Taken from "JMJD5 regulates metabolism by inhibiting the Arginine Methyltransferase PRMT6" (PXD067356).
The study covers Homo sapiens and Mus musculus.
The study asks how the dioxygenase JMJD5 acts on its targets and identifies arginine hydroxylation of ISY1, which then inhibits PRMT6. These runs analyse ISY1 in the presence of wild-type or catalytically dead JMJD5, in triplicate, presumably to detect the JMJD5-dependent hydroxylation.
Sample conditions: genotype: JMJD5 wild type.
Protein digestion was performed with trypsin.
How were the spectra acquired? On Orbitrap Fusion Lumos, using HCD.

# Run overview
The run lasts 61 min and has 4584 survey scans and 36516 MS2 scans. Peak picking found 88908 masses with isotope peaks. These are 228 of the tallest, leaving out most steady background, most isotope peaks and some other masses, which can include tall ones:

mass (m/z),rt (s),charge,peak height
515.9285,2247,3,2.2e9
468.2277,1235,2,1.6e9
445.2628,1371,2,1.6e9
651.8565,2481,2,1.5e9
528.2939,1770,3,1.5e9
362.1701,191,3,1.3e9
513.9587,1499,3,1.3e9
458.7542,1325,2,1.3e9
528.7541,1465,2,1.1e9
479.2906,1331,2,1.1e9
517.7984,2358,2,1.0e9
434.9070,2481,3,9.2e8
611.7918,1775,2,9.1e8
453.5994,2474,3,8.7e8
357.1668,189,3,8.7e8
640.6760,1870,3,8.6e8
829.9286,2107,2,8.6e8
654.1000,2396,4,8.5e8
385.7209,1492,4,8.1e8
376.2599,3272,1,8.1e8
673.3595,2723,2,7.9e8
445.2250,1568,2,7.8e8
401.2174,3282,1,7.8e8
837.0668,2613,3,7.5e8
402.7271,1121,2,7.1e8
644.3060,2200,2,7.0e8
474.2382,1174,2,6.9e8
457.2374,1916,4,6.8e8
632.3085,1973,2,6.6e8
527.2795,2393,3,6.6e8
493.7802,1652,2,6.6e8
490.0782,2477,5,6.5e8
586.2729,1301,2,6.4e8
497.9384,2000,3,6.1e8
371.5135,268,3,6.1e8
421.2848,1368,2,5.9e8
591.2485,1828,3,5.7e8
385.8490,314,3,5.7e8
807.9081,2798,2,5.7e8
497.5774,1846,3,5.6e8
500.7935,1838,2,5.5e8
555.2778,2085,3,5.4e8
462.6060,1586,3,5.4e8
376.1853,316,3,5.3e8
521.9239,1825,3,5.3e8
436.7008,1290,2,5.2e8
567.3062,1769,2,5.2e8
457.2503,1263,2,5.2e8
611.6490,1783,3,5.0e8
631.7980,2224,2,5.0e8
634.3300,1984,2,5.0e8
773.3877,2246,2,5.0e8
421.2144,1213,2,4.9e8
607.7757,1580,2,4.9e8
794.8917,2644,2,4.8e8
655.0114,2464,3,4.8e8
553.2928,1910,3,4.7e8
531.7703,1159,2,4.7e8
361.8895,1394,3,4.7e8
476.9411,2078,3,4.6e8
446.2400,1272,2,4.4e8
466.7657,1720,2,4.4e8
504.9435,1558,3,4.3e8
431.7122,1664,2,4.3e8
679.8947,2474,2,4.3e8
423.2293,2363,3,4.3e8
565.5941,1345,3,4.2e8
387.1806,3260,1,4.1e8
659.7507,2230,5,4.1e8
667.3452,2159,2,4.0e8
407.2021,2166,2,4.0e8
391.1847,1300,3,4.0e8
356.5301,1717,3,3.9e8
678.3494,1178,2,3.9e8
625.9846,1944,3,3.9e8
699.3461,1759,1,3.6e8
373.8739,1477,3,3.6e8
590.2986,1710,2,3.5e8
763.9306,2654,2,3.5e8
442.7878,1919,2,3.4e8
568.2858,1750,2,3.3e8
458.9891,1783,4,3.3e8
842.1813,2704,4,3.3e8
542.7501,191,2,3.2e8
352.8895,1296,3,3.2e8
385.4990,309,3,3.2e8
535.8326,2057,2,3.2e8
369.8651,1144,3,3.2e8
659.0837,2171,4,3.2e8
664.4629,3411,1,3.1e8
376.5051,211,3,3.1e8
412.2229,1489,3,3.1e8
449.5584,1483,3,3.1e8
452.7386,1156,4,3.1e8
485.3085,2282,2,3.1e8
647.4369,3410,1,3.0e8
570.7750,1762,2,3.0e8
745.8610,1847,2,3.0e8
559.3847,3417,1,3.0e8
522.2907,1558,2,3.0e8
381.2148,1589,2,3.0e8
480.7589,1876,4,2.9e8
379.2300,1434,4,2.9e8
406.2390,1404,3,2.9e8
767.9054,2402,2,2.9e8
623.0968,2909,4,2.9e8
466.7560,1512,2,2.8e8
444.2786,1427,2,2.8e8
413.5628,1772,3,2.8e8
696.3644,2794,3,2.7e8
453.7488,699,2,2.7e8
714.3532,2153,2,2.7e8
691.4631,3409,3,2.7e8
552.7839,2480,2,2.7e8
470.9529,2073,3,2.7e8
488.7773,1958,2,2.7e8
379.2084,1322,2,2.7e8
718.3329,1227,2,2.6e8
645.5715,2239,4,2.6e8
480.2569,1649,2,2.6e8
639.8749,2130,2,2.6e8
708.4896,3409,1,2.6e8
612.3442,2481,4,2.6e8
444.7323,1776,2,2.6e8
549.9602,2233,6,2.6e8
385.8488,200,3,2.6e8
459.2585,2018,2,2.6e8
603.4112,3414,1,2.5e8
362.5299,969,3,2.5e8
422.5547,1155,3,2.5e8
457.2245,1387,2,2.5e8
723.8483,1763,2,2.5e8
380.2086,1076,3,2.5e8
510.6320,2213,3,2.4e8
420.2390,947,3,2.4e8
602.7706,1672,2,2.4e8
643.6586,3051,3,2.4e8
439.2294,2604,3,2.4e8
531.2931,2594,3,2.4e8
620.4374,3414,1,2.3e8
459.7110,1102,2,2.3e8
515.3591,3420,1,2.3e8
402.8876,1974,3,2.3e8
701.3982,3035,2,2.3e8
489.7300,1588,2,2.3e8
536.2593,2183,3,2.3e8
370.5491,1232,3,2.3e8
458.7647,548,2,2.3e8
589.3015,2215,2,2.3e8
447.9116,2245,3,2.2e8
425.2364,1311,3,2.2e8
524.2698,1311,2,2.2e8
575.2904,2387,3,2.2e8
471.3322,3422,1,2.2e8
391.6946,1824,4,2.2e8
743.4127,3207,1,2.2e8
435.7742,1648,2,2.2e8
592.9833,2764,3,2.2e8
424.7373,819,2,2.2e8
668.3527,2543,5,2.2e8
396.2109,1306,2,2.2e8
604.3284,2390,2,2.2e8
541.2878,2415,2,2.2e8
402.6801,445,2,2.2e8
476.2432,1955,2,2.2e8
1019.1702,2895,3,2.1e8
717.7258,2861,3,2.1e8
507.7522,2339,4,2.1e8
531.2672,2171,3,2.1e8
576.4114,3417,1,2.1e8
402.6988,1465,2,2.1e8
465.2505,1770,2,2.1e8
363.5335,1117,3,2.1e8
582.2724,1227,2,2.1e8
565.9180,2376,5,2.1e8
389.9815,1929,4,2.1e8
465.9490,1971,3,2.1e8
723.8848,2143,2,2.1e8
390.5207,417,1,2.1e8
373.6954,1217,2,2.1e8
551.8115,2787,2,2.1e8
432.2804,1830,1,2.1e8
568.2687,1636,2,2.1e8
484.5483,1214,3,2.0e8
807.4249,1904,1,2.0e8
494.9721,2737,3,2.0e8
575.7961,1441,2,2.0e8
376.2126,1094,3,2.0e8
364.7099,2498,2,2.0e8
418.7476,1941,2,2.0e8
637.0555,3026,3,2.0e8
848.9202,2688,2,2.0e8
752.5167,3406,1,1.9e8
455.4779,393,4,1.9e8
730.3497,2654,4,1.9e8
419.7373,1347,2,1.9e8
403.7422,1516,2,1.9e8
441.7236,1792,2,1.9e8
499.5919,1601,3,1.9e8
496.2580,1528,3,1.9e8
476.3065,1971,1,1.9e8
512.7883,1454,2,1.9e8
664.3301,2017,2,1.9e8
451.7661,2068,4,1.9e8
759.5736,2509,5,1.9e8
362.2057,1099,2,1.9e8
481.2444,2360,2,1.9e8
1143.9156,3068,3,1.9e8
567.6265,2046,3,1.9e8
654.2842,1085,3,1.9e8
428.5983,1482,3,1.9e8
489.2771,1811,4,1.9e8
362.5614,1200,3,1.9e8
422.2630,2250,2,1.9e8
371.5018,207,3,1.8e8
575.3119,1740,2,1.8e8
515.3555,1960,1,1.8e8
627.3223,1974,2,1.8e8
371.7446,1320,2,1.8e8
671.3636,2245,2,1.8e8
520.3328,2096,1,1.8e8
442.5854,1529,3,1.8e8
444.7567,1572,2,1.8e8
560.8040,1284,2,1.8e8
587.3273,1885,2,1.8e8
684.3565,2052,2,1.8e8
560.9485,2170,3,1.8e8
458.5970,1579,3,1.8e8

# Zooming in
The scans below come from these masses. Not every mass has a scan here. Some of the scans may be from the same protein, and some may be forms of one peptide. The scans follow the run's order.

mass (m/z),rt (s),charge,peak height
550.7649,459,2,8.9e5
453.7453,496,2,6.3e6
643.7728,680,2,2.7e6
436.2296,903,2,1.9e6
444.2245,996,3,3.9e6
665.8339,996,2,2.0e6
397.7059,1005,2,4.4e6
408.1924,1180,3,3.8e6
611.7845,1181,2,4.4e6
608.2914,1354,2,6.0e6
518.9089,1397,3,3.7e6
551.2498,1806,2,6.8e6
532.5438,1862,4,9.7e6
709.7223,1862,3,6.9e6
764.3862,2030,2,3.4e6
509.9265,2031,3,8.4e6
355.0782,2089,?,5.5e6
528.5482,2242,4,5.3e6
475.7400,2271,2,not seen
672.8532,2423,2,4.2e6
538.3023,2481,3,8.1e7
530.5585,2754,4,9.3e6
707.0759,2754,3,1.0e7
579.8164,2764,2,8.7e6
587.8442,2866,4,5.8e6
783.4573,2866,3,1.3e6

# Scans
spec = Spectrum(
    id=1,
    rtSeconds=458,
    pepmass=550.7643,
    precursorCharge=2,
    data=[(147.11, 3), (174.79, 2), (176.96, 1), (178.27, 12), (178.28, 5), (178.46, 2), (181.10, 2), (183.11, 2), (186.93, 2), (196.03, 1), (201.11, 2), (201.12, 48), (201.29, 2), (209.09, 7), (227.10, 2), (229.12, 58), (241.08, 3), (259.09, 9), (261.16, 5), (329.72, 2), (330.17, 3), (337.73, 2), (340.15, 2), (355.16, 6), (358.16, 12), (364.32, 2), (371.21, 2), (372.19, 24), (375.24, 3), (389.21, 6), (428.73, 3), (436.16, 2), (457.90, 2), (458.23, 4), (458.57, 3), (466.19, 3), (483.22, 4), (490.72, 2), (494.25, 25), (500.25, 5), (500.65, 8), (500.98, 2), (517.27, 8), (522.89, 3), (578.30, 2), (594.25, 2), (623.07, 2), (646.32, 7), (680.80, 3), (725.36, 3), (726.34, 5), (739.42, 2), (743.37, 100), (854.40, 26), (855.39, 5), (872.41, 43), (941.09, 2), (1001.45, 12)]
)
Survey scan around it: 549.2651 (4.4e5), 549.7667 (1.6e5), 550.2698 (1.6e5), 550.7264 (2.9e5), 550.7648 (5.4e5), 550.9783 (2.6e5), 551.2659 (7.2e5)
Suggested sequence: VEEPEQQNK 0.99
Source protein: Claspin (CLSPN, Q9HAW4)
Identified fragments: 147.11 -> y1, 261.16 -> y2, 389.21 -> y3, 517.27 -> y4, 646.32 -> y5, 743.37 -> y6, 372.19 -> y6++, 872.41 -> y7, 1001.45 -> y8, 229.12 -> b2, 358.16 -> b3, 371.21 -> y3-H2O, 500.25 -> y4-NH3, 725.36 -> y6-H2O, 726.34 -> y6-NH3, 854.40 -> y7-H2O, 855.39 -> y7-NH3, 340.15 -> b3-H2O, 201.12 -> a2, 330.17 -> a3, 209.09 -> EP-H2O internal, 227.10 -> EP internal, 241.08 -> EE-H2O internal, 259.09 -> EE internal, 355.16 -> PEQ internal, 483.22 -> PEQQ internal

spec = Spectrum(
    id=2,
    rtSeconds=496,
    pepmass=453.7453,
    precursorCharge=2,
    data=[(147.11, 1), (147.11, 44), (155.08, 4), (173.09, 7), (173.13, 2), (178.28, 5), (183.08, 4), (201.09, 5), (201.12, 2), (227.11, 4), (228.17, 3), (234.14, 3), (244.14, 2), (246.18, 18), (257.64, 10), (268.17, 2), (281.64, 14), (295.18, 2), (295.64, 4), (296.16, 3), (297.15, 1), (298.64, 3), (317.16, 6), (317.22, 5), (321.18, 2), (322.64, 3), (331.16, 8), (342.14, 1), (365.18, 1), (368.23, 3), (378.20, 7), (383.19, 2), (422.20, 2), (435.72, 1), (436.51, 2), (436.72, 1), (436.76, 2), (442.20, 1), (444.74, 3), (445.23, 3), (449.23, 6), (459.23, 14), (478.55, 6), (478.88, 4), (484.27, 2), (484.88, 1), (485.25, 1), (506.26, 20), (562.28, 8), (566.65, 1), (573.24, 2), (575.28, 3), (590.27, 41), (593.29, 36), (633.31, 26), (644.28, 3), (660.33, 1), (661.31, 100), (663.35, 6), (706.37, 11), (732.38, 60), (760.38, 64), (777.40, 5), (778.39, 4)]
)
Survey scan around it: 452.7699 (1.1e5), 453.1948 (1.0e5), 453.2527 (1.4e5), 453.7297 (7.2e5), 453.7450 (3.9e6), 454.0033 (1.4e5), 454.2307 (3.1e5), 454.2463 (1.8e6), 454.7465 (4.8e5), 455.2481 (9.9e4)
Suggested sequence: SRTNMAVK 0.99
Source protein: DNA-directed RNA polymerase III subunit RPC2 (POLR3B, Q9NW08)
Identified fragments: 147.11 -> y1, 246.18 -> y2, 317.22 -> y3, 663.35 -> y6, 244.14 -> b2, 459.23 -> b4, 590.27 -> b5, 295.64 -> b5++, 661.31 -> b6, 331.16 -> b6++, 760.38 -> b7, 228.17 -> y2-H2O, 227.11 -> b2-NH3, 442.20 -> b4-NH3, 573.24 -> b5-NH3, 644.28 -> b6-NH3, 322.64 -> b6-NH3++, 562.28 -> a5, 633.31 -> a6, 732.38 -> a7, 444.74 -> prec-H2O++, 445.23 -> prec-NH3++
Probable co-eluting peptide: EALSGAGSSK (2+), giving 201.09 -> b2, 234.14 -> y2, 321.18 -> y3, 378.20 -> y4, 449.23 -> y5, 506.26 -> y6, 593.29 -> y7, 706.37 -> y8

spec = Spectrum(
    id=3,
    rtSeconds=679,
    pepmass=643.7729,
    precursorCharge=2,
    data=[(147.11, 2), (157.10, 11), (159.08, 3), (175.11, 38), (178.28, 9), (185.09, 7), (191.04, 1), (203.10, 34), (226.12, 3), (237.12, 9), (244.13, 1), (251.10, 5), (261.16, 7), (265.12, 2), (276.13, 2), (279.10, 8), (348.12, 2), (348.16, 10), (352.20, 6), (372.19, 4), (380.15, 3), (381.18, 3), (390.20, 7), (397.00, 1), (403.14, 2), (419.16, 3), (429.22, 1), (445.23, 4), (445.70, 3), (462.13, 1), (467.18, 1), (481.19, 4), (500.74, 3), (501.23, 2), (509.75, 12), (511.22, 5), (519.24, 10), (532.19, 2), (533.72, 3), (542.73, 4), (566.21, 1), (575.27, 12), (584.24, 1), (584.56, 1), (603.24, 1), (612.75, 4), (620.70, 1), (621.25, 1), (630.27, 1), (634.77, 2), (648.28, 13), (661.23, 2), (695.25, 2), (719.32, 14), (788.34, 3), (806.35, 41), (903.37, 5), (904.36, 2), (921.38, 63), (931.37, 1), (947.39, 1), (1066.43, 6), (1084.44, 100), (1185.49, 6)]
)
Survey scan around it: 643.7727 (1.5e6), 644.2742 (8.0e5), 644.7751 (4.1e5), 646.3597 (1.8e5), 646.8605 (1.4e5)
Suggested sequence: TTYDSAEEENK 0.99
Source protein: Claspin (CLSPN, Q9HAW4)
Identified fragments: 147.11 -> y1, 261.16 -> y2, 390.20 -> y3, 519.24 -> y4, 648.28 -> y5, 719.32 -> y6, 806.35 -> y7, 921.38 -> y8, 1084.44 -> y9, 542.73 -> y9++, 1185.49 -> y10, 203.10 -> b2, 481.19 -> b4, 244.13 -> y2-NH3, 372.19 -> y3-H2O, 501.23 -> y4-H2O, 630.27 -> y5-H2O, 788.34 -> y7-H2O, 903.37 -> y8-H2O, 904.36 -> y8-NH3, 1066.43 -> y9-H2O, 533.72 -> y9-H2O++, 584.24 -> y10-H2O++, 185.09 -> b2-H2O, 348.16 -> b3-H2O, 621.25 -> b6-H2O, 175.11 -> a2, 634.77 -> prec-H2O++, 159.08 -> SA internal, 237.12 -> TY-CO internal, 251.10 -> YD-CO internal, 265.12 -> TY internal, 279.10 -> YD internal, 380.15 -> TYD internal, 403.14 -> DSAE internal, 467.18 -> TYDS internal

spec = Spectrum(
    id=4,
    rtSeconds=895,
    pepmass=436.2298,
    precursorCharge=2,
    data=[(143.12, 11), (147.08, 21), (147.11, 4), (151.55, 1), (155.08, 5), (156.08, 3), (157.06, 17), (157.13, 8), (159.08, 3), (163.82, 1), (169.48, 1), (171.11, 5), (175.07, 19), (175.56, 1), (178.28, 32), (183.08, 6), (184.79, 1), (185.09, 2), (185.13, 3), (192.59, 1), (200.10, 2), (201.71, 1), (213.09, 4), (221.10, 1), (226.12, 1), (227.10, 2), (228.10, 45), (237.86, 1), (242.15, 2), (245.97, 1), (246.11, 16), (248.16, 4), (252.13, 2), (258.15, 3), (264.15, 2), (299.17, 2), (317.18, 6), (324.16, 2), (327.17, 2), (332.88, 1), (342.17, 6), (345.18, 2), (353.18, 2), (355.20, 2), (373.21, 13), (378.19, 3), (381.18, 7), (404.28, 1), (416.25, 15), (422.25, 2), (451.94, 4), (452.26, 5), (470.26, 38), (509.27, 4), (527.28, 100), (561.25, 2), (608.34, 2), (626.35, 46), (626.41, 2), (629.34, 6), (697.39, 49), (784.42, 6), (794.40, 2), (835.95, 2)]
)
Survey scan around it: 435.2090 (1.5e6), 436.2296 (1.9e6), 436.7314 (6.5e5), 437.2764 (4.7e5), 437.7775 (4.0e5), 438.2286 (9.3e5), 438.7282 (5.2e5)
Suggested sequence: SSAVGPPEK 0.99
Source protein: Claspin (CLSPN, Q9HAW4)
Identified fragments: 147.11 -> y1, 373.21 -> y3, 470.26 -> y4, 527.28 -> y5, 264.15 -> y5++, 626.35 -> y6, 697.39 -> y7, 784.42 -> y8, 175.07 -> b2, 246.11 -> b3, 345.18 -> b4, 258.15 -> y2-H2O, 355.20 -> y3-H2O, 509.27 -> y5-H2O, 608.34 -> y6-H2O, 157.06 -> b2-H2O, 228.10 -> b3-H2O, 327.17 -> b4-H2O, 147.08 -> a2, 317.18 -> a4, 143.12 -> AV-CO internal, 155.08 -> GP internal, 159.08 -> SA internal, 171.11 -> AV internal, 227.10 -> PE internal, 252.13 -> GPP internal, 324.16 -> PPE internal, 381.18 -> GPPE internal

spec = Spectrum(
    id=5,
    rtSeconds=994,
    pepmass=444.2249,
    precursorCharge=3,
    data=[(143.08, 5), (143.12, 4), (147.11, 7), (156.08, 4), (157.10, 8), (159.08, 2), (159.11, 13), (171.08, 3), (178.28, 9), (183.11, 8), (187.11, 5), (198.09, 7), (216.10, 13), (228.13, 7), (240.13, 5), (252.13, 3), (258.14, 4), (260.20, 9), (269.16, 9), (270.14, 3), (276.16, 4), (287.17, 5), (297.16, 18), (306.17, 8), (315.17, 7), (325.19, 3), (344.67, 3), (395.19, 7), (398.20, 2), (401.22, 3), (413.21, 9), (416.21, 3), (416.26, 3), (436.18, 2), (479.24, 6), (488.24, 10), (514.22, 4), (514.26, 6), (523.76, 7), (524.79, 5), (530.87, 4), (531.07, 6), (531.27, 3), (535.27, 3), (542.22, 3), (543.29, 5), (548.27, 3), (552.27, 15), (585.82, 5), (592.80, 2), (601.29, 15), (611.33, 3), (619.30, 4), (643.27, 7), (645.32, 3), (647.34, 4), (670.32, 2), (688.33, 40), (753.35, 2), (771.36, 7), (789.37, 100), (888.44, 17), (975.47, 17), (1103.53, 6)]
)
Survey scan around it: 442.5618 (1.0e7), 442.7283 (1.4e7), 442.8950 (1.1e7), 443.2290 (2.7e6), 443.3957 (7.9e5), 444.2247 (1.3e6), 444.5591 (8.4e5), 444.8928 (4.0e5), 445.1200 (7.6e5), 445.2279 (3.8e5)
Suggested sequence: GAVGASVTSSTHEK 0.99
Source protein: DNA-directed RNA polymerase III subunit RPC2 (POLR3B, Q9NW08)
Identified fragments: 147.11 -> y1, 276.16 -> y2, 413.21 -> y3, 514.26 -> y4, 601.29 -> y5, 688.33 -> y6, 344.67 -> y6++, 789.37 -> y7, 395.19 -> y7++, 888.44 -> y8, 975.47 -> y9, 488.24 -> y9++, 523.76 -> y10++, 1103.53 -> y11, 552.27 -> y11++, 228.13 -> b3, 258.14 -> y2-H2O, 670.32 -> y6-H2O, 771.36 -> y7-H2O, 479.24 -> y9-H2O++, 592.80 -> y12-H2O++, 157.10 -> VG internal, 159.08 -> AS internal, 159.11 -> SV-CO internal, 187.11 -> SV internal, 198.09 -> GAS-H2O internal, 216.10 -> GAS internal, 315.17 -> VGAS internal

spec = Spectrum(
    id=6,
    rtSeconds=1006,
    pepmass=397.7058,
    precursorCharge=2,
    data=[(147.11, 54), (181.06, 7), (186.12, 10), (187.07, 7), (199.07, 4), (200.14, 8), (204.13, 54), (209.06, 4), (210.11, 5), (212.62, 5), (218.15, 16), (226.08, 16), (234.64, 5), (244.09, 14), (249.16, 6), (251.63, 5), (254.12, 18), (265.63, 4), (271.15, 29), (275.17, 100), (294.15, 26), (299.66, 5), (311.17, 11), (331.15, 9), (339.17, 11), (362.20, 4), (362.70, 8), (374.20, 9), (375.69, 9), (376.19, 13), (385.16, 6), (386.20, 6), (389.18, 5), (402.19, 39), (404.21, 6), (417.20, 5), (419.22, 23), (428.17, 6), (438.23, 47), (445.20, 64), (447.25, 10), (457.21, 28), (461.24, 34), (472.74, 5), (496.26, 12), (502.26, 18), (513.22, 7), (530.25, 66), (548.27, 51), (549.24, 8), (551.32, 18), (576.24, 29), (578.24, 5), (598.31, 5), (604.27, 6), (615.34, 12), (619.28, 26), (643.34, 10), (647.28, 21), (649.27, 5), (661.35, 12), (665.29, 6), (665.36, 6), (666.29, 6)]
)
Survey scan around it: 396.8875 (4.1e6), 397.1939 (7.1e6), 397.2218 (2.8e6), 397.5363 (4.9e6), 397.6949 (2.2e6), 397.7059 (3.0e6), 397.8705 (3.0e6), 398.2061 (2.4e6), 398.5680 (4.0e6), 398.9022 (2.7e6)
Suggested sequence: ENLYAGK 0.95
Source protein: Claspin (CLSPN, Q9HAW4)
Identified fragments: 147.11 -> y1, 204.13 -> y2, 275.17 -> y3, 438.23 -> y4, 551.32 -> y5, 665.36 -> y6, 244.09 -> b2, 186.12 -> y2-H2O, 226.08 -> b2-H2O, 339.17 -> b3-H2O
Probable co-eluting peptide: NRMQLSGEGAK (3+), giving 218.15 -> y2, 271.15 -> b2, 402.19 -> b3, 404.21 -> y4, 461.24 -> y5, 530.25 -> b4, 548.27 -> y6, 643.34 -> b5, 661.35 -> y7

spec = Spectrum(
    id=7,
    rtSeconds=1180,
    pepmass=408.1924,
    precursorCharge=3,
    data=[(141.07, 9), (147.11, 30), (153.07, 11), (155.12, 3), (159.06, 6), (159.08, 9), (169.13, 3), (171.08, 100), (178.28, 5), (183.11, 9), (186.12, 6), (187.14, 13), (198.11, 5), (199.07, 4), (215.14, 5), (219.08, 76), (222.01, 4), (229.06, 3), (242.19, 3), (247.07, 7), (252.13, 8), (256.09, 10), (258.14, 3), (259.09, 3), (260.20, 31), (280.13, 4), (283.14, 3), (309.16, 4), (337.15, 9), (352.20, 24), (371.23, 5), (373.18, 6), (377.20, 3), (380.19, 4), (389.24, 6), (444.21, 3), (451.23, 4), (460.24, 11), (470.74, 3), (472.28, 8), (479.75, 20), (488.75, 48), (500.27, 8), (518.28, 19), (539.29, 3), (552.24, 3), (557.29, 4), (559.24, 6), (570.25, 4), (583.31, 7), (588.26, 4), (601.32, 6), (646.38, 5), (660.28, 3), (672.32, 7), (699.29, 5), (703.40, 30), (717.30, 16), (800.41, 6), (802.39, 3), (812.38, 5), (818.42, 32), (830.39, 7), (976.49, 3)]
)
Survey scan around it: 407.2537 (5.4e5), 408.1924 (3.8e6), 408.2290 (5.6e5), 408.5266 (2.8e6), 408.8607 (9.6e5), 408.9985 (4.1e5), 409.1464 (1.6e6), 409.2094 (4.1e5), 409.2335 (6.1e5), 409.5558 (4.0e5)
Suggested sequence: DMGTDGKEELK 0.99
Source protein: Claspin (CLSPN, Q9HAW4)
Identified fragments: 147.11 -> y1, 260.20 -> y2, 389.24 -> y3, 518.28 -> y4, 646.38 -> y5, 703.40 -> y6, 352.20 -> y6++, 818.42 -> y7, 460.24 -> y8++, 976.49 -> y9, 488.75 -> y9++, 247.07 -> b2, 242.19 -> y2-H2O, 371.23 -> y3-H2O, 500.27 -> y4-H2O, 800.41 -> y7-H2O, 451.23 -> y8-H2O++, 479.75 -> y9-H2O++, 229.06 -> b2-H2O, 219.08 -> a2, 141.07 -> GT-H2O internal, 159.08 -> GT internal, 186.12 -> GK internal, 258.14 -> KE internal, 259.09 -> EE internal, 444.21 -> GKEE internal

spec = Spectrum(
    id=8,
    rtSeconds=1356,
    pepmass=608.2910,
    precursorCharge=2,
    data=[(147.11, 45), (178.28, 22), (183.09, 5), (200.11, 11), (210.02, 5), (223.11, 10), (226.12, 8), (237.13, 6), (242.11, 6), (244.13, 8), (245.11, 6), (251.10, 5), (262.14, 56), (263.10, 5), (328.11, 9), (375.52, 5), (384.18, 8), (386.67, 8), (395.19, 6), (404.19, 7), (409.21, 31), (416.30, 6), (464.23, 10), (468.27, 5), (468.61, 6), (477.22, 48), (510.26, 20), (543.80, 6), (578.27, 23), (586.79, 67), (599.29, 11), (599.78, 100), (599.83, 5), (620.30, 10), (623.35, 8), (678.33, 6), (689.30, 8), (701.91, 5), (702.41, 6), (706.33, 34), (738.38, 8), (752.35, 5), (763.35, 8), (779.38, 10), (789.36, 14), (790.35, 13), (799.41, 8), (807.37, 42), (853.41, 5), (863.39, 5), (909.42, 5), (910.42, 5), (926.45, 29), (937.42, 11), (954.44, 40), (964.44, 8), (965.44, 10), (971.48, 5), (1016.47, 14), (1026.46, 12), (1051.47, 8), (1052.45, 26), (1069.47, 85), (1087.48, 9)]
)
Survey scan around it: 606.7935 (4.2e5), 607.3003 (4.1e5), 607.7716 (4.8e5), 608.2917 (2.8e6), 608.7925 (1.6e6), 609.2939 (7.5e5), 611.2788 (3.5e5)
Suggested sequence: (+43.01)-RYTNQTFDK 0.90
Source protein: DNA-directed RNA polymerase III subunit RPC2 (POLR3B, Q9NW08)
Identified fragments: 147.11 -> y1, 262.14 -> y2, 409.21 -> y3, 752.35 -> y6, 853.41 -> y7, 1016.47 -> y8, 200.11 -> b1, 464.23 -> b3, 578.27 -> b4, 706.33 -> b5, 807.37 -> b6, 404.19 -> b6++, 954.44 -> b7, 1069.47 -> b8, 244.13 -> y2-H2O, 245.11 -> y2-NH3, 620.30 -> y5-H2O, 689.30 -> b5-NH3, 789.36 -> b6-H2O, 790.35 -> b6-NH3, 395.19 -> b6-H2O++, 937.42 -> b7-NH3, 1051.47 -> b8-H2O, 1052.45 -> b8-NH3, 678.33 -> a5, 779.38 -> a6, 926.45 -> a7, 599.29 -> prec-H2O++, 599.78 -> prec-NH3++, 263.10 -> FD internal

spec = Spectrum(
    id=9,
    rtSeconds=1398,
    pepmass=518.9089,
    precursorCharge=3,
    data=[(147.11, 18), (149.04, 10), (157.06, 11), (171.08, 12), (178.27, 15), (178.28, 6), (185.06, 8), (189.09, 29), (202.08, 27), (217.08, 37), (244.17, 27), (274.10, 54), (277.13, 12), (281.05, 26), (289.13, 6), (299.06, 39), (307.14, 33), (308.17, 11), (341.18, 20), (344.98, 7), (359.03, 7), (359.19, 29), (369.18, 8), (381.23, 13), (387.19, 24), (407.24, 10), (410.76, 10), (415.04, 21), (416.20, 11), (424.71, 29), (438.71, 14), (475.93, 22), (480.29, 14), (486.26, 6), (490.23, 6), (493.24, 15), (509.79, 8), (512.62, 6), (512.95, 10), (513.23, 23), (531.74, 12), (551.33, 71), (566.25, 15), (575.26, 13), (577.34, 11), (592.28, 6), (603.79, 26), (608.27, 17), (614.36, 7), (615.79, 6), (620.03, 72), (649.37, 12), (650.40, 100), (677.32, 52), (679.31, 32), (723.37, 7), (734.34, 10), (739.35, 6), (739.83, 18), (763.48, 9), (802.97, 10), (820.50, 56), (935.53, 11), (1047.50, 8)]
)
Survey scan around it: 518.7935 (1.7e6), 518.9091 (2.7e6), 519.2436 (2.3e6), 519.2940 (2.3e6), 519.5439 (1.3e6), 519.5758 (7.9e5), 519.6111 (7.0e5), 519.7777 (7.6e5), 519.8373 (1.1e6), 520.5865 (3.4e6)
Suggested sequence: SNFSRFHADSVC(+57.02)K 0.99
Source protein: DET1- and DDB1-associated protein 1 (DDA1, Q9BW61)
Identified fragments: 147.11 -> y1, 307.14 -> y2, 493.24 -> y4, 608.27 -> y5, 679.31 -> y6, 603.79 -> y10++, 677.32 -> y11++, 734.34 -> y12++, 202.08 -> b2, 592.28 -> b5, 739.35 -> b6, 438.71 -> b7++, 531.74 -> b9++, 575.26 -> b10++, 289.13 -> y2-H2O, 185.06 -> b2-NH3, 566.25 -> b10-H2O++, 615.79 -> b11-H2O++, 513.23 -> prec-NH3+++, 274.10 -> ADS internal

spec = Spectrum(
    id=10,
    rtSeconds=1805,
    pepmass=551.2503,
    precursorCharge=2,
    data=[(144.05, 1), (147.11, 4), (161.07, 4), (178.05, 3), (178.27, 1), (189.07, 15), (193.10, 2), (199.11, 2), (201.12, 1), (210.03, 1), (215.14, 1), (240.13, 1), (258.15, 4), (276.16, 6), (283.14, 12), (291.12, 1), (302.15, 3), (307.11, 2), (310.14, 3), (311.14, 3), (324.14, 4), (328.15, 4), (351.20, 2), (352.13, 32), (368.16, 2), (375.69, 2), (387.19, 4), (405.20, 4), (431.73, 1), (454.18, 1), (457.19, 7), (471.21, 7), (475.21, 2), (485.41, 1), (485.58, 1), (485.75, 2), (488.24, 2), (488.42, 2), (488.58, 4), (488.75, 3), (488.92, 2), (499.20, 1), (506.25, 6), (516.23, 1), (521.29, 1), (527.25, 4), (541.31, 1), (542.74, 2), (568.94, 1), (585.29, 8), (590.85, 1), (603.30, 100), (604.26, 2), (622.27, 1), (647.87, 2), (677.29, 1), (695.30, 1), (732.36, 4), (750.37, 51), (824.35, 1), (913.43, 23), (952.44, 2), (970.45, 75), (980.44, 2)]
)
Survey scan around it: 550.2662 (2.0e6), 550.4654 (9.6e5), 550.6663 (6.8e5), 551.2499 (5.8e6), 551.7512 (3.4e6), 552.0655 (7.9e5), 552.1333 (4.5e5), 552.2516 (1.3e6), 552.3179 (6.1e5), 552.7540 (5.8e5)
Suggested sequence: MGYFPTEEK 0.99
Source protein: Claspin (CLSPN, Q9HAW4)
Identified fragments: 147.11 -> y1, 276.16 -> y2, 405.20 -> y3, 506.25 -> y4, 603.30 -> y5, 302.15 -> y5++, 750.37 -> y6, 375.69 -> y6++, 913.43 -> y7, 970.45 -> y8, 189.07 -> b2, 352.13 -> b3, 499.20 -> b4, 258.15 -> y2-H2O, 387.19 -> y3-H2O, 488.24 -> y4-H2O, 585.29 -> y5-H2O, 732.36 -> y6-H2O, 952.44 -> y8-H2O, 161.07 -> a2, 324.14 -> a3, 471.21 -> a4, 542.74 -> prec-NH3++, 199.11 -> PT internal, 283.14 -> YF-CO internal, 310.14 -> PTE-H2O internal, 311.14 -> YF internal, 328.15 -> PTE internal, 368.16 -> GYF internal, 457.19 -> PTEE internal

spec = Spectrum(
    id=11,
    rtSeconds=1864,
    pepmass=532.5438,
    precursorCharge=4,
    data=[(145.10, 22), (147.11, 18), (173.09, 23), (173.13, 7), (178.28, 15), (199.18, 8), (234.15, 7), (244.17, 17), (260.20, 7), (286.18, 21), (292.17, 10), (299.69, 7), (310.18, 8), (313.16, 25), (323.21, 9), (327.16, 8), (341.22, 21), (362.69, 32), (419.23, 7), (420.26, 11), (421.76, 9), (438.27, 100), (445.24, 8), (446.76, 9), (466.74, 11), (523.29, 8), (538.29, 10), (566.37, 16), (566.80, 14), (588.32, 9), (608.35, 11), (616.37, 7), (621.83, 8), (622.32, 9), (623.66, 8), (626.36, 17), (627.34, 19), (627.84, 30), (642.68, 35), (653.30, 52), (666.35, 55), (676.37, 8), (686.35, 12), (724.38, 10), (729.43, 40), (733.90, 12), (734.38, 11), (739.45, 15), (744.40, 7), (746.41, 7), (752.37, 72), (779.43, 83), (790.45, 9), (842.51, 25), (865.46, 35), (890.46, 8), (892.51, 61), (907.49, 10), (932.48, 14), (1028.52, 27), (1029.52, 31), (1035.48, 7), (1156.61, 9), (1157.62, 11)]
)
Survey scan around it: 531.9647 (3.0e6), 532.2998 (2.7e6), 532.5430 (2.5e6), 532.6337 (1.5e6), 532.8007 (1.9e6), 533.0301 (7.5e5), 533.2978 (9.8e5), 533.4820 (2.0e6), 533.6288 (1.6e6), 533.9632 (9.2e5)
Suggested sequence: ENRLLLQQSIGETNVERK 0.90
Source protein: Zinc finger CCHC domain-containing protein 10 (ZCCHC10, Q8TBK6)
Identified fragments: 147.11 -> y1, 746.41 -> y6, 932.48 -> y8, 466.74 -> y8++, 523.29 -> y9++, 566.80 -> y10++, 626.36 -> b5, 739.45 -> b6, 621.83 -> y11-H2O++, 622.32 -> y11-NH3++, 686.35 -> y12-NH3++, 608.35 -> b5-H2O
Probable co-eluting peptide: TAIIQYEVK (2+), giving 173.09 -> b2, 286.18 -> b3, 538.29 -> y4, 666.35 -> y5, 779.43 -> y6, 892.51 -> y7

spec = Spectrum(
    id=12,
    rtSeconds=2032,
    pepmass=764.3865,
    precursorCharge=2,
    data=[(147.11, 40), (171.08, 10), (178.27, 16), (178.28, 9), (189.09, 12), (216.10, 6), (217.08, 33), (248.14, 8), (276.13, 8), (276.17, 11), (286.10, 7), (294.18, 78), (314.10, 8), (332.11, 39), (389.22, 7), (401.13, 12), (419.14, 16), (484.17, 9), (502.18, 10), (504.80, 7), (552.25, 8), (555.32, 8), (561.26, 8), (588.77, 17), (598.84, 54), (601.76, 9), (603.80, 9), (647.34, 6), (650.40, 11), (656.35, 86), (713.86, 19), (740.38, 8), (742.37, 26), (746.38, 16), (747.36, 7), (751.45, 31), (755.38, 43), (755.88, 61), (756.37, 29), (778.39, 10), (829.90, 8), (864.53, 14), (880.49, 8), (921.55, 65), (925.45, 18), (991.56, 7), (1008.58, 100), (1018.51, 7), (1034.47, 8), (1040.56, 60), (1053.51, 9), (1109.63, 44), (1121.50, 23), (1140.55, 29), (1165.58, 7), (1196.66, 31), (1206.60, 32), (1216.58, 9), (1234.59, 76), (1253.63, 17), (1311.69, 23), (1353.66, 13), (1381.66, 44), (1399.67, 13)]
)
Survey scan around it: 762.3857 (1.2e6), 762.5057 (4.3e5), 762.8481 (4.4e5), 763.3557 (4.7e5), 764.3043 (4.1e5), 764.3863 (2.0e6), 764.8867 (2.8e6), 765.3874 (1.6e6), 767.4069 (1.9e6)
Suggested sequence: TDDSTSGLTRSIFK 0.99
Source protein: Claspin (CLSPN, Q9HAW4)
Identified fragments: 147.11 -> y1, 294.18 -> y2, 650.40 -> y5, 751.45 -> y6, 864.53 -> y7, 921.55 -> y8, 1008.58 -> y9, 504.80 -> y9++, 1109.63 -> y10, 555.32 -> y10++, 1196.66 -> y11, 598.84 -> y11++, 1311.69 -> y12, 656.35 -> y12++, 713.86 -> y13++, 217.08 -> b2, 332.11 -> b3, 419.14 -> b4, 1034.47 -> b10, 1121.50 -> b11, 561.26 -> b11++, 1234.59 -> b12, 1381.66 -> b13, 276.17 -> y2-H2O, 991.56 -> y9-NH3, 647.34 -> y12-H2O++, 314.10 -> b3-H2O, 401.13 -> b4-H2O, 502.18 -> b5-H2O, 552.25 -> b11-H2O++, 1216.58 -> b12-H2O, 189.09 -> a2, 1206.60 -> a12, 1353.66 -> a13, 755.38 -> prec-H2O++, 755.88 -> prec-NH3++

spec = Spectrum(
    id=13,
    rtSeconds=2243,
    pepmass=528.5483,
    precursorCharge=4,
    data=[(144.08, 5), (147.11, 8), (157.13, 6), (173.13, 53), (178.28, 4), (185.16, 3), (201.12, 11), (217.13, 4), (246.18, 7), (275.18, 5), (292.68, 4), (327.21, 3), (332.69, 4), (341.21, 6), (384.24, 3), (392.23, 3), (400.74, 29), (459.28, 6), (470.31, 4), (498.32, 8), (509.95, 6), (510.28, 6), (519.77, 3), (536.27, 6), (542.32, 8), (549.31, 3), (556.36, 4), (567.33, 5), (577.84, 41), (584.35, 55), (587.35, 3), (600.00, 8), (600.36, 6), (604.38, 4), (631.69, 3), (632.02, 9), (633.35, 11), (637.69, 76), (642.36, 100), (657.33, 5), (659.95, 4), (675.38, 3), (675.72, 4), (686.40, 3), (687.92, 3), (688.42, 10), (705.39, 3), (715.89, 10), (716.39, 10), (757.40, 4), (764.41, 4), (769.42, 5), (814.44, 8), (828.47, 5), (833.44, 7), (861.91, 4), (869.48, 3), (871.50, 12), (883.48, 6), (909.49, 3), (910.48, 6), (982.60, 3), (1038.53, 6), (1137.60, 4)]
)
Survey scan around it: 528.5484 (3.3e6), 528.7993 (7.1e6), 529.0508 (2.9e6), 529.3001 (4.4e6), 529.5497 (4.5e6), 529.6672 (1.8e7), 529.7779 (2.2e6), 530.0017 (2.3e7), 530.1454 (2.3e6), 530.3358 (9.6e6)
Suggested sequence: SLLRNPFEAIRPGSAQQVK 0.99
Source protein: Claspin (CLSPN, Q9HAW4)
Identified fragments: 147.11 -> y1, 246.18 -> y2, 814.44 -> y8, 542.32 -> y10++, 577.84 -> y11++, 642.36 -> y12++, 715.89 -> y13++, 764.41 -> y14++, 509.95 -> y14+++, 600.00 -> y16+++, 637.69 -> y17+++, 675.38 -> y18+++, 201.12 -> b2, 470.31 -> b4, 584.35 -> b5, 292.68 -> b5++, 341.21 -> b6++, 828.47 -> b7, 869.48 -> b16++, 633.35 -> y12-H2O++, 567.33 -> b5-NH3, 332.69 -> b6-NH3++, 173.13 -> a2, 556.36 -> a5, 384.24 -> LRN internal, 510.28 -> y14+++ isotope, 675.72 -> y18+++ isotope, 716.39 -> y13++ isotope

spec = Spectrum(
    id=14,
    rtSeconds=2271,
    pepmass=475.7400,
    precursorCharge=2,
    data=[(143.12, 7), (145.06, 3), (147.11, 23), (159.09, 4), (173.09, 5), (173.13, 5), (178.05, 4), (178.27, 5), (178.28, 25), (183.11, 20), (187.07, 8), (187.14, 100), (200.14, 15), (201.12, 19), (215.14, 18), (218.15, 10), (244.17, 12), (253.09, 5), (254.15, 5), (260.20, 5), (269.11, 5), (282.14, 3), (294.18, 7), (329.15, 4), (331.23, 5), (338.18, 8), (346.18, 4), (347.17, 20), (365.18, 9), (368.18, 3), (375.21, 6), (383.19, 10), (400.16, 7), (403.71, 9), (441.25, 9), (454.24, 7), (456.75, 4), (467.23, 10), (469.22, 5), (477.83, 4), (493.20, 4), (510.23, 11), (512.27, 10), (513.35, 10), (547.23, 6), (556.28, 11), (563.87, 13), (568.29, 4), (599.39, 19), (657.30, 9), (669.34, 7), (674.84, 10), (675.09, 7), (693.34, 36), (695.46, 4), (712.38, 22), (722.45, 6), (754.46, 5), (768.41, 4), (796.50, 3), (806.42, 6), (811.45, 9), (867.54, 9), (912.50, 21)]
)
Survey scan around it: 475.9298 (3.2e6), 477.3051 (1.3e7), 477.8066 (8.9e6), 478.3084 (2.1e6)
Suggested sequence: (+43.01)-TIHDFFK 0.85
Source protein: Claspin (CLSPN, Q9HAW4)
Identified fragments: 147.11 -> y1, 294.18 -> y2, 441.25 -> y3, 556.28 -> y4, 693.34 -> y5, 347.17 -> y5++, 806.42 -> y6, 403.71 -> y6++, 145.06 -> b1, 510.23 -> b4, 657.30 -> b5, 467.23 -> prec-NH3++, 400.16 -> HDF internal, 547.23 -> HDFF internal

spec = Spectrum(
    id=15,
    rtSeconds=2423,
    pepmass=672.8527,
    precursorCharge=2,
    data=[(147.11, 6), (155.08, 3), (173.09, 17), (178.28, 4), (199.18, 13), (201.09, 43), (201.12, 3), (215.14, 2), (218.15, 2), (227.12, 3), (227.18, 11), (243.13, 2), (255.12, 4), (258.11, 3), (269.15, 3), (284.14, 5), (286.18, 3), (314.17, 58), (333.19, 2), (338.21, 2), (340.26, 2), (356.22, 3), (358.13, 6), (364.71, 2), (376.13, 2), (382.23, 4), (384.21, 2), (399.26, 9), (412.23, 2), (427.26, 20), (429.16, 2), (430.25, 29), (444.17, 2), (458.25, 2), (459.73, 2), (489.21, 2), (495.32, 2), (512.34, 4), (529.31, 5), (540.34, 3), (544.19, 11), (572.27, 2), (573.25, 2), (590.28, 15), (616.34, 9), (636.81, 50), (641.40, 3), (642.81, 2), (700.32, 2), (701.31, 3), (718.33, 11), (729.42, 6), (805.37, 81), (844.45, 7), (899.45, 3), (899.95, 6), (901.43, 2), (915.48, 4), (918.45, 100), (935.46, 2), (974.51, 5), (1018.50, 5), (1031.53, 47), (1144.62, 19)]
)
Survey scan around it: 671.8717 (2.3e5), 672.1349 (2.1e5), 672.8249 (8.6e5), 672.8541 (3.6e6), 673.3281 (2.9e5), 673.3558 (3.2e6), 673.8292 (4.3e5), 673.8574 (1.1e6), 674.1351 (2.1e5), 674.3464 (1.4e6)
Suggested sequence: AELLLSQC(+57.02)PWK 0.99
Source protein: Pre-mRNA-processing factor 40 homolog B (PRPF40B, Q6NWY9)
Identified fragments: 147.11 -> y1, 333.19 -> y2, 430.25 -> y3, 590.28 -> y4, 718.33 -> y5, 805.37 -> y6, 918.45 -> y7, 459.73 -> y7++, 1031.53 -> y8, 1144.62 -> y9, 201.09 -> b2, 314.17 -> b3, 427.26 -> b4, 540.34 -> b5, 412.23 -> y3-H2O, 572.27 -> y4-H2O, 573.25 -> y4-NH3, 701.31 -> y5-NH3, 901.43 -> y7-NH3, 173.09 -> a2, 286.18 -> a3, 399.26 -> a4, 512.34 -> a5, 199.18 -> LL-CO internal, 201.12 -> LS internal, 215.14 -> EL-CO internal, 227.18 -> LL internal, 243.13 -> EL internal, 284.14 -> PW internal, 338.21 -> ELL-H2O internal, 340.26 -> LLL internal, 356.22 -> ELL internal, 376.13 -> SQC(+57.02) internal, 444.17 -> C(+57.02)PW internal, 489.21 -> LSQC(+57.02) internal

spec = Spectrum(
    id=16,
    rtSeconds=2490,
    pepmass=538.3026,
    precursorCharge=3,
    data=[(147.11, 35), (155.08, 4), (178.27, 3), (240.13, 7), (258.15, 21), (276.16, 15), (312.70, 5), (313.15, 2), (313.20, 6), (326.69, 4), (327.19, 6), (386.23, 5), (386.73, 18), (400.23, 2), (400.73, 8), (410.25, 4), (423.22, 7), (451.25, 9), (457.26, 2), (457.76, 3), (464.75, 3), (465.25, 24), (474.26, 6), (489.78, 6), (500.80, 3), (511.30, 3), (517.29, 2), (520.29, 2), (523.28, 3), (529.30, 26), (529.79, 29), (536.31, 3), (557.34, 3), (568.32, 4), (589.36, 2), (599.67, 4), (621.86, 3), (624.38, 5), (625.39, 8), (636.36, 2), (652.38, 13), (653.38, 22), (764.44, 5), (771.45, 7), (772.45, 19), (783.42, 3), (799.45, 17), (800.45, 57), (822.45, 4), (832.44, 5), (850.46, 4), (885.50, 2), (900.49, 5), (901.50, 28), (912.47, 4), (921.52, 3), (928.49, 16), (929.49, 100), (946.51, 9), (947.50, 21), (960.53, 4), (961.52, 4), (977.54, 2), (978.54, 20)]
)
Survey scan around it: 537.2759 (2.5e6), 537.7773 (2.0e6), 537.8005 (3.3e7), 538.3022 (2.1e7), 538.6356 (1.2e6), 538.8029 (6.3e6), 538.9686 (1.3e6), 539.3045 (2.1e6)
Suggested sequence: unidentified

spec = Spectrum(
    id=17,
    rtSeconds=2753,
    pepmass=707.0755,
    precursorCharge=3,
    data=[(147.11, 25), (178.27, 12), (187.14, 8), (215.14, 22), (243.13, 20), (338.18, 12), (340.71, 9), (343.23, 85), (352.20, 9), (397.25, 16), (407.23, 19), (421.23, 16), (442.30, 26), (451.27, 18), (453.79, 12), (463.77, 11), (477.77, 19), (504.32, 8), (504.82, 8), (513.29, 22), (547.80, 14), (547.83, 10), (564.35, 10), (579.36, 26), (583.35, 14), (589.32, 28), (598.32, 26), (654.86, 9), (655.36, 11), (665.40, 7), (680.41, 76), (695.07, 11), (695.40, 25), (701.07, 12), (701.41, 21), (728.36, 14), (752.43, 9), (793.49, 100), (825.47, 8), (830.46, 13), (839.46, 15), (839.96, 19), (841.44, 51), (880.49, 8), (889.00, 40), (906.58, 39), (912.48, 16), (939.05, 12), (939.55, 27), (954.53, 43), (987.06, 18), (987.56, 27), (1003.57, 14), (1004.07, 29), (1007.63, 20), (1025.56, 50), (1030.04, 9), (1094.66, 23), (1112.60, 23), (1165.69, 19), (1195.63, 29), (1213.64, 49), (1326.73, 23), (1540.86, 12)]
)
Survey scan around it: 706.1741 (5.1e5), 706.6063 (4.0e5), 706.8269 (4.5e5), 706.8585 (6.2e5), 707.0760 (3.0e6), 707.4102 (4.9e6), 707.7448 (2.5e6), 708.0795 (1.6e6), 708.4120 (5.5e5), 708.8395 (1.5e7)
Suggested sequence: IEEARELLASTILTHVPVK 0.99
Source protein: DNA-directed RNA polymerase III subunit RPC2 (POLR3B, Q9NW08)
Identified fragments: 147.11 -> y1, 343.23 -> y3, 442.30 -> y4, 579.36 -> y5, 680.41 -> y6, 340.71 -> y6++, 793.49 -> y7, 397.25 -> y7++, 906.58 -> y8, 453.79 -> y8++, 1007.63 -> y9, 504.32 -> y9++, 1094.66 -> y10, 547.83 -> y10++, 1165.69 -> y11, 583.35 -> y11++, 939.05 -> y17++, 1003.57 -> y18++, 243.13 -> b2, 728.36 -> b6, 841.44 -> b7, 421.23 -> b7++, 954.53 -> b8, 477.77 -> b8++, 1025.56 -> b9, 513.29 -> b9++, 1112.60 -> b10, 1213.64 -> b11, 1326.73 -> b12, 1540.86 -> b14, 839.46 -> b15++, 889.00 -> b16++, 987.06 -> b18++, 547.80 -> b10-H2O++, 1195.63 -> b11-H2O, 598.32 -> b11-H2O++, 654.86 -> b12-H2O++, 830.46 -> b15-H2O++, 880.49 -> b16-NH3++, 215.14 -> a2, 701.07 -> prec-H2O+++, 338.18 -> THV internal, 352.20 -> LTH internal, 451.27 -> LTHV internal, 504.82 -> y9++ isotope, 655.36 -> b12-H2O++ isotope, 701.41 -> prec-H2O+++ isotope, 839.96 -> b15++ isotope, 939.55 -> y17++ isotope, 987.56 -> b18++ isotope, 1004.07 -> y18++ isotope

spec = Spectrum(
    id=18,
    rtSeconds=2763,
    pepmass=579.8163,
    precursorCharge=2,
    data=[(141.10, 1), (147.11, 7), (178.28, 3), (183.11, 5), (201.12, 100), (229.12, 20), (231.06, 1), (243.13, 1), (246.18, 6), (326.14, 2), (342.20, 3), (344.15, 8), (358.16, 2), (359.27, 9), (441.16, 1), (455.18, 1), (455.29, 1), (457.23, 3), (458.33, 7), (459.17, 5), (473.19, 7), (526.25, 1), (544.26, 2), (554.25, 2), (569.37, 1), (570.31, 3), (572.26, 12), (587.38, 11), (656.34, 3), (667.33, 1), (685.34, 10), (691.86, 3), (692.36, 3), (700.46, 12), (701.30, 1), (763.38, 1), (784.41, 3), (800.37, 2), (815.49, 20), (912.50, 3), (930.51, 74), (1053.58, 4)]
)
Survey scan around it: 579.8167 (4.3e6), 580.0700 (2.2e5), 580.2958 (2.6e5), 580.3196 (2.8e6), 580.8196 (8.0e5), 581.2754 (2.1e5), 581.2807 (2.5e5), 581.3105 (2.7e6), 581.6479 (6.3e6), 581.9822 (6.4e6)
Suggested sequence: DLDDLEVLVK 0.99
Source protein: Pre-mRNA-processing factor 40 homolog B (PRPF40B, Q6NWY9)
Identified fragments: 147.11 -> y1, 246.18 -> y2, 359.27 -> y3, 458.33 -> y4, 587.38 -> y5, 700.46 -> y6, 815.49 -> y7, 930.51 -> y8, 229.12 -> b2, 344.15 -> b3, 459.17 -> b4, 572.26 -> b5, 701.30 -> b6, 800.37 -> b7, 569.37 -> y5-H2O, 912.50 -> y8-H2O, 326.14 -> b3-H2O, 441.16 -> b4-H2O, 554.25 -> b5-H2O, 201.12 -> a2, 544.26 -> a5, 231.06 -> DD internal, 243.13 -> LE internal, 342.20 -> LEV internal, 358.16 -> DLE internal, 455.29 -> LEVL internal, 457.23 -> LDDL internal, 473.19 -> DDLE internal

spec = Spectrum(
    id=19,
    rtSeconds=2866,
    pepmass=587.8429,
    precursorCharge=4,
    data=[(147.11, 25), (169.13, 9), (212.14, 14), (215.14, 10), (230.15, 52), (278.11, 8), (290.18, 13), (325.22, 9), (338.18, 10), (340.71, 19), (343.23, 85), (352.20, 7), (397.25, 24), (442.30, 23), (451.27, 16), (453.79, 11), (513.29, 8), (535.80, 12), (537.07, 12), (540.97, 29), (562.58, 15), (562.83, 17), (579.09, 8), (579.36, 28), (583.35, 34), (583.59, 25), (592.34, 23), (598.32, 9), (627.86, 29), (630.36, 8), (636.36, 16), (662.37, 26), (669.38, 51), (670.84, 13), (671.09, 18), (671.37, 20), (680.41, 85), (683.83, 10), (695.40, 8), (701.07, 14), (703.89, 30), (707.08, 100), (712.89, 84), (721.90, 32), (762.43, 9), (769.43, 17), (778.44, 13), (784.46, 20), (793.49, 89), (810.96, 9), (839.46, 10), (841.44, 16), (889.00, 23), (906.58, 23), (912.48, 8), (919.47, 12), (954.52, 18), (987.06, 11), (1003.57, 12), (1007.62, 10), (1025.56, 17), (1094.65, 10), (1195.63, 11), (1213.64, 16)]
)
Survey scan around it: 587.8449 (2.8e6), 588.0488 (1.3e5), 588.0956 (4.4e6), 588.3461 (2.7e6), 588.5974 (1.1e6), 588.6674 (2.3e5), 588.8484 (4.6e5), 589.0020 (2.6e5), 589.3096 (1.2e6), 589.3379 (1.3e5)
Relative to scan 17, the neutral mass is about 229.14 Da heavier. The peaks in common include that scan's y6++, y7, y7++, y8, y8++, y9, y10 and y11++. Moved by the same mass, divided by the ion's charge: scan 17's b7++ to 535.80 (b9++ here), b8++ to 592.34 (b10++ here), b9++ to 627.86 (b11++ here), b16++ to 1003.57 (b18++ here).
Suggested sequence: TKIEEARELLASTILTHVPVK 0.99
Source protein: DNA-directed RNA polymerase III subunit RPC2 (POLR3B, Q9NW08)
Identified fragments: 147.11 -> y1, 442.30 -> y4, 579.36 -> y5, 290.18 -> y5++, 680.41 -> y6, 340.71 -> y6++, 793.49 -> y7, 397.25 -> y7++, 906.58 -> y8, 453.79 -> y8++, 1007.62 -> y9, 1094.65 -> y10, 583.35 -> y11++, 707.08 -> y19+++, 562.58 -> y20++++, 230.15 -> b2, 343.23 -> b3, 535.80 -> b9++, 592.34 -> b10++, 627.86 -> b11++, 671.37 -> b12++, 721.90 -> b13++, 778.44 -> b14++, 636.36 -> b17+++, 1003.57 -> b18++, 669.38 -> b18+++, 212.14 -> b2-H2O, 325.22 -> b3-H2O, 662.37 -> b12-H2O++, 712.89 -> b13-H2O++, 769.43 -> b14-H2O++, 583.59 -> prec-NH3++++, 215.14 -> TI internal, 338.18 -> THV internal, 352.20 -> LTH internal, 451.27 -> LTHV internal, 562.83 -> y20++++ isotope

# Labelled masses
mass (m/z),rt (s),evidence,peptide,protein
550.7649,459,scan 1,VEEPEQQNK,CLSPN
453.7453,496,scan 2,SRTNMAVK,POLR3B
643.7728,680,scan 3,TTYDSAEEENK,CLSPN
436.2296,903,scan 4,SSAVGPPEK,CLSPN
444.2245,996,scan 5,GAVGASVTSSTHEK,POLR3B
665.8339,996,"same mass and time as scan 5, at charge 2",GAVGASVTSSTHEK,POLR3B
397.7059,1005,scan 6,ENLYAGK,CLSPN
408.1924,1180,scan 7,DMGTDGKEELK,CLSPN
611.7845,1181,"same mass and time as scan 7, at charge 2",DMGTDGKEELK,CLSPN
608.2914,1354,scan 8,(+43.01)-RYTNQTFDK,POLR3B
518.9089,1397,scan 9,SNFSRFHADSVC(+57.02)K,DDA1
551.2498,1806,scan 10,MGYFPTEEK,CLSPN
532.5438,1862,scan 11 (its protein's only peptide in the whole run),ENRLLLQQSIGETNVERK,ZCCHC10 (rests on one peptide)
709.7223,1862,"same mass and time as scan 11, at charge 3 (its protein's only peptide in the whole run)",ENRLLLQQSIGETNVERK,ZCCHC10 (rests on one peptide)
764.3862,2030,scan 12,TDDSTSGLTRSIFK,CLSPN
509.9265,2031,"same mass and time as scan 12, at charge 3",TDDSTSGLTRSIFK,CLSPN
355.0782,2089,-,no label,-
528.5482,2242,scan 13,SLLRNPFEAIRPGSAQQVK,CLSPN
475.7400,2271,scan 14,(+43.01)-TIHDFFK,CLSPN
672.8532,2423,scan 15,AELLLSQC(+57.02)PWK,PRPF40B
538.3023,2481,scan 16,no label,-
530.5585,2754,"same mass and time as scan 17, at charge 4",IEEARELLASTILTHVPVK,POLR3B
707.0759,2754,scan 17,IEEARELLASTILTHVPVK,POLR3B
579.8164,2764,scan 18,DLDDLEVLVK,PRPF40B
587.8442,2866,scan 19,TKIEEARELLASTILTHVPVK,POLR3B
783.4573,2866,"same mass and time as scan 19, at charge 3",TKIEEARELLASTILTHVPVK,POLR3B

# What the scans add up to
- Scans 1, 3, 4, 6, 7, 10, 12, 13 and 14: 9 peptides of Claspin (CLSPN, Q9HAW4). These scans cover residues 79-96, 313-319, 471-488, 559-569, 735-743, 1233-1251 and 1322-1335 of its 1339 residues.
- Scans 2, 5, 8, 17 and 19: 5 peptides of DNA-directed RNA polymerase III subunit RPC2 (POLR3B, Q9NW08). These scans cover residues 197-210, 212-219, 304-324 and 781-789 of its 1133 residues.
- Scans 15 and 18: 2 peptides of Pre-mRNA-processing factor 40 homolog B (PRPF40B, Q6NWY9). These scans cover residues 130-140 and 166-175 of its 871 residues.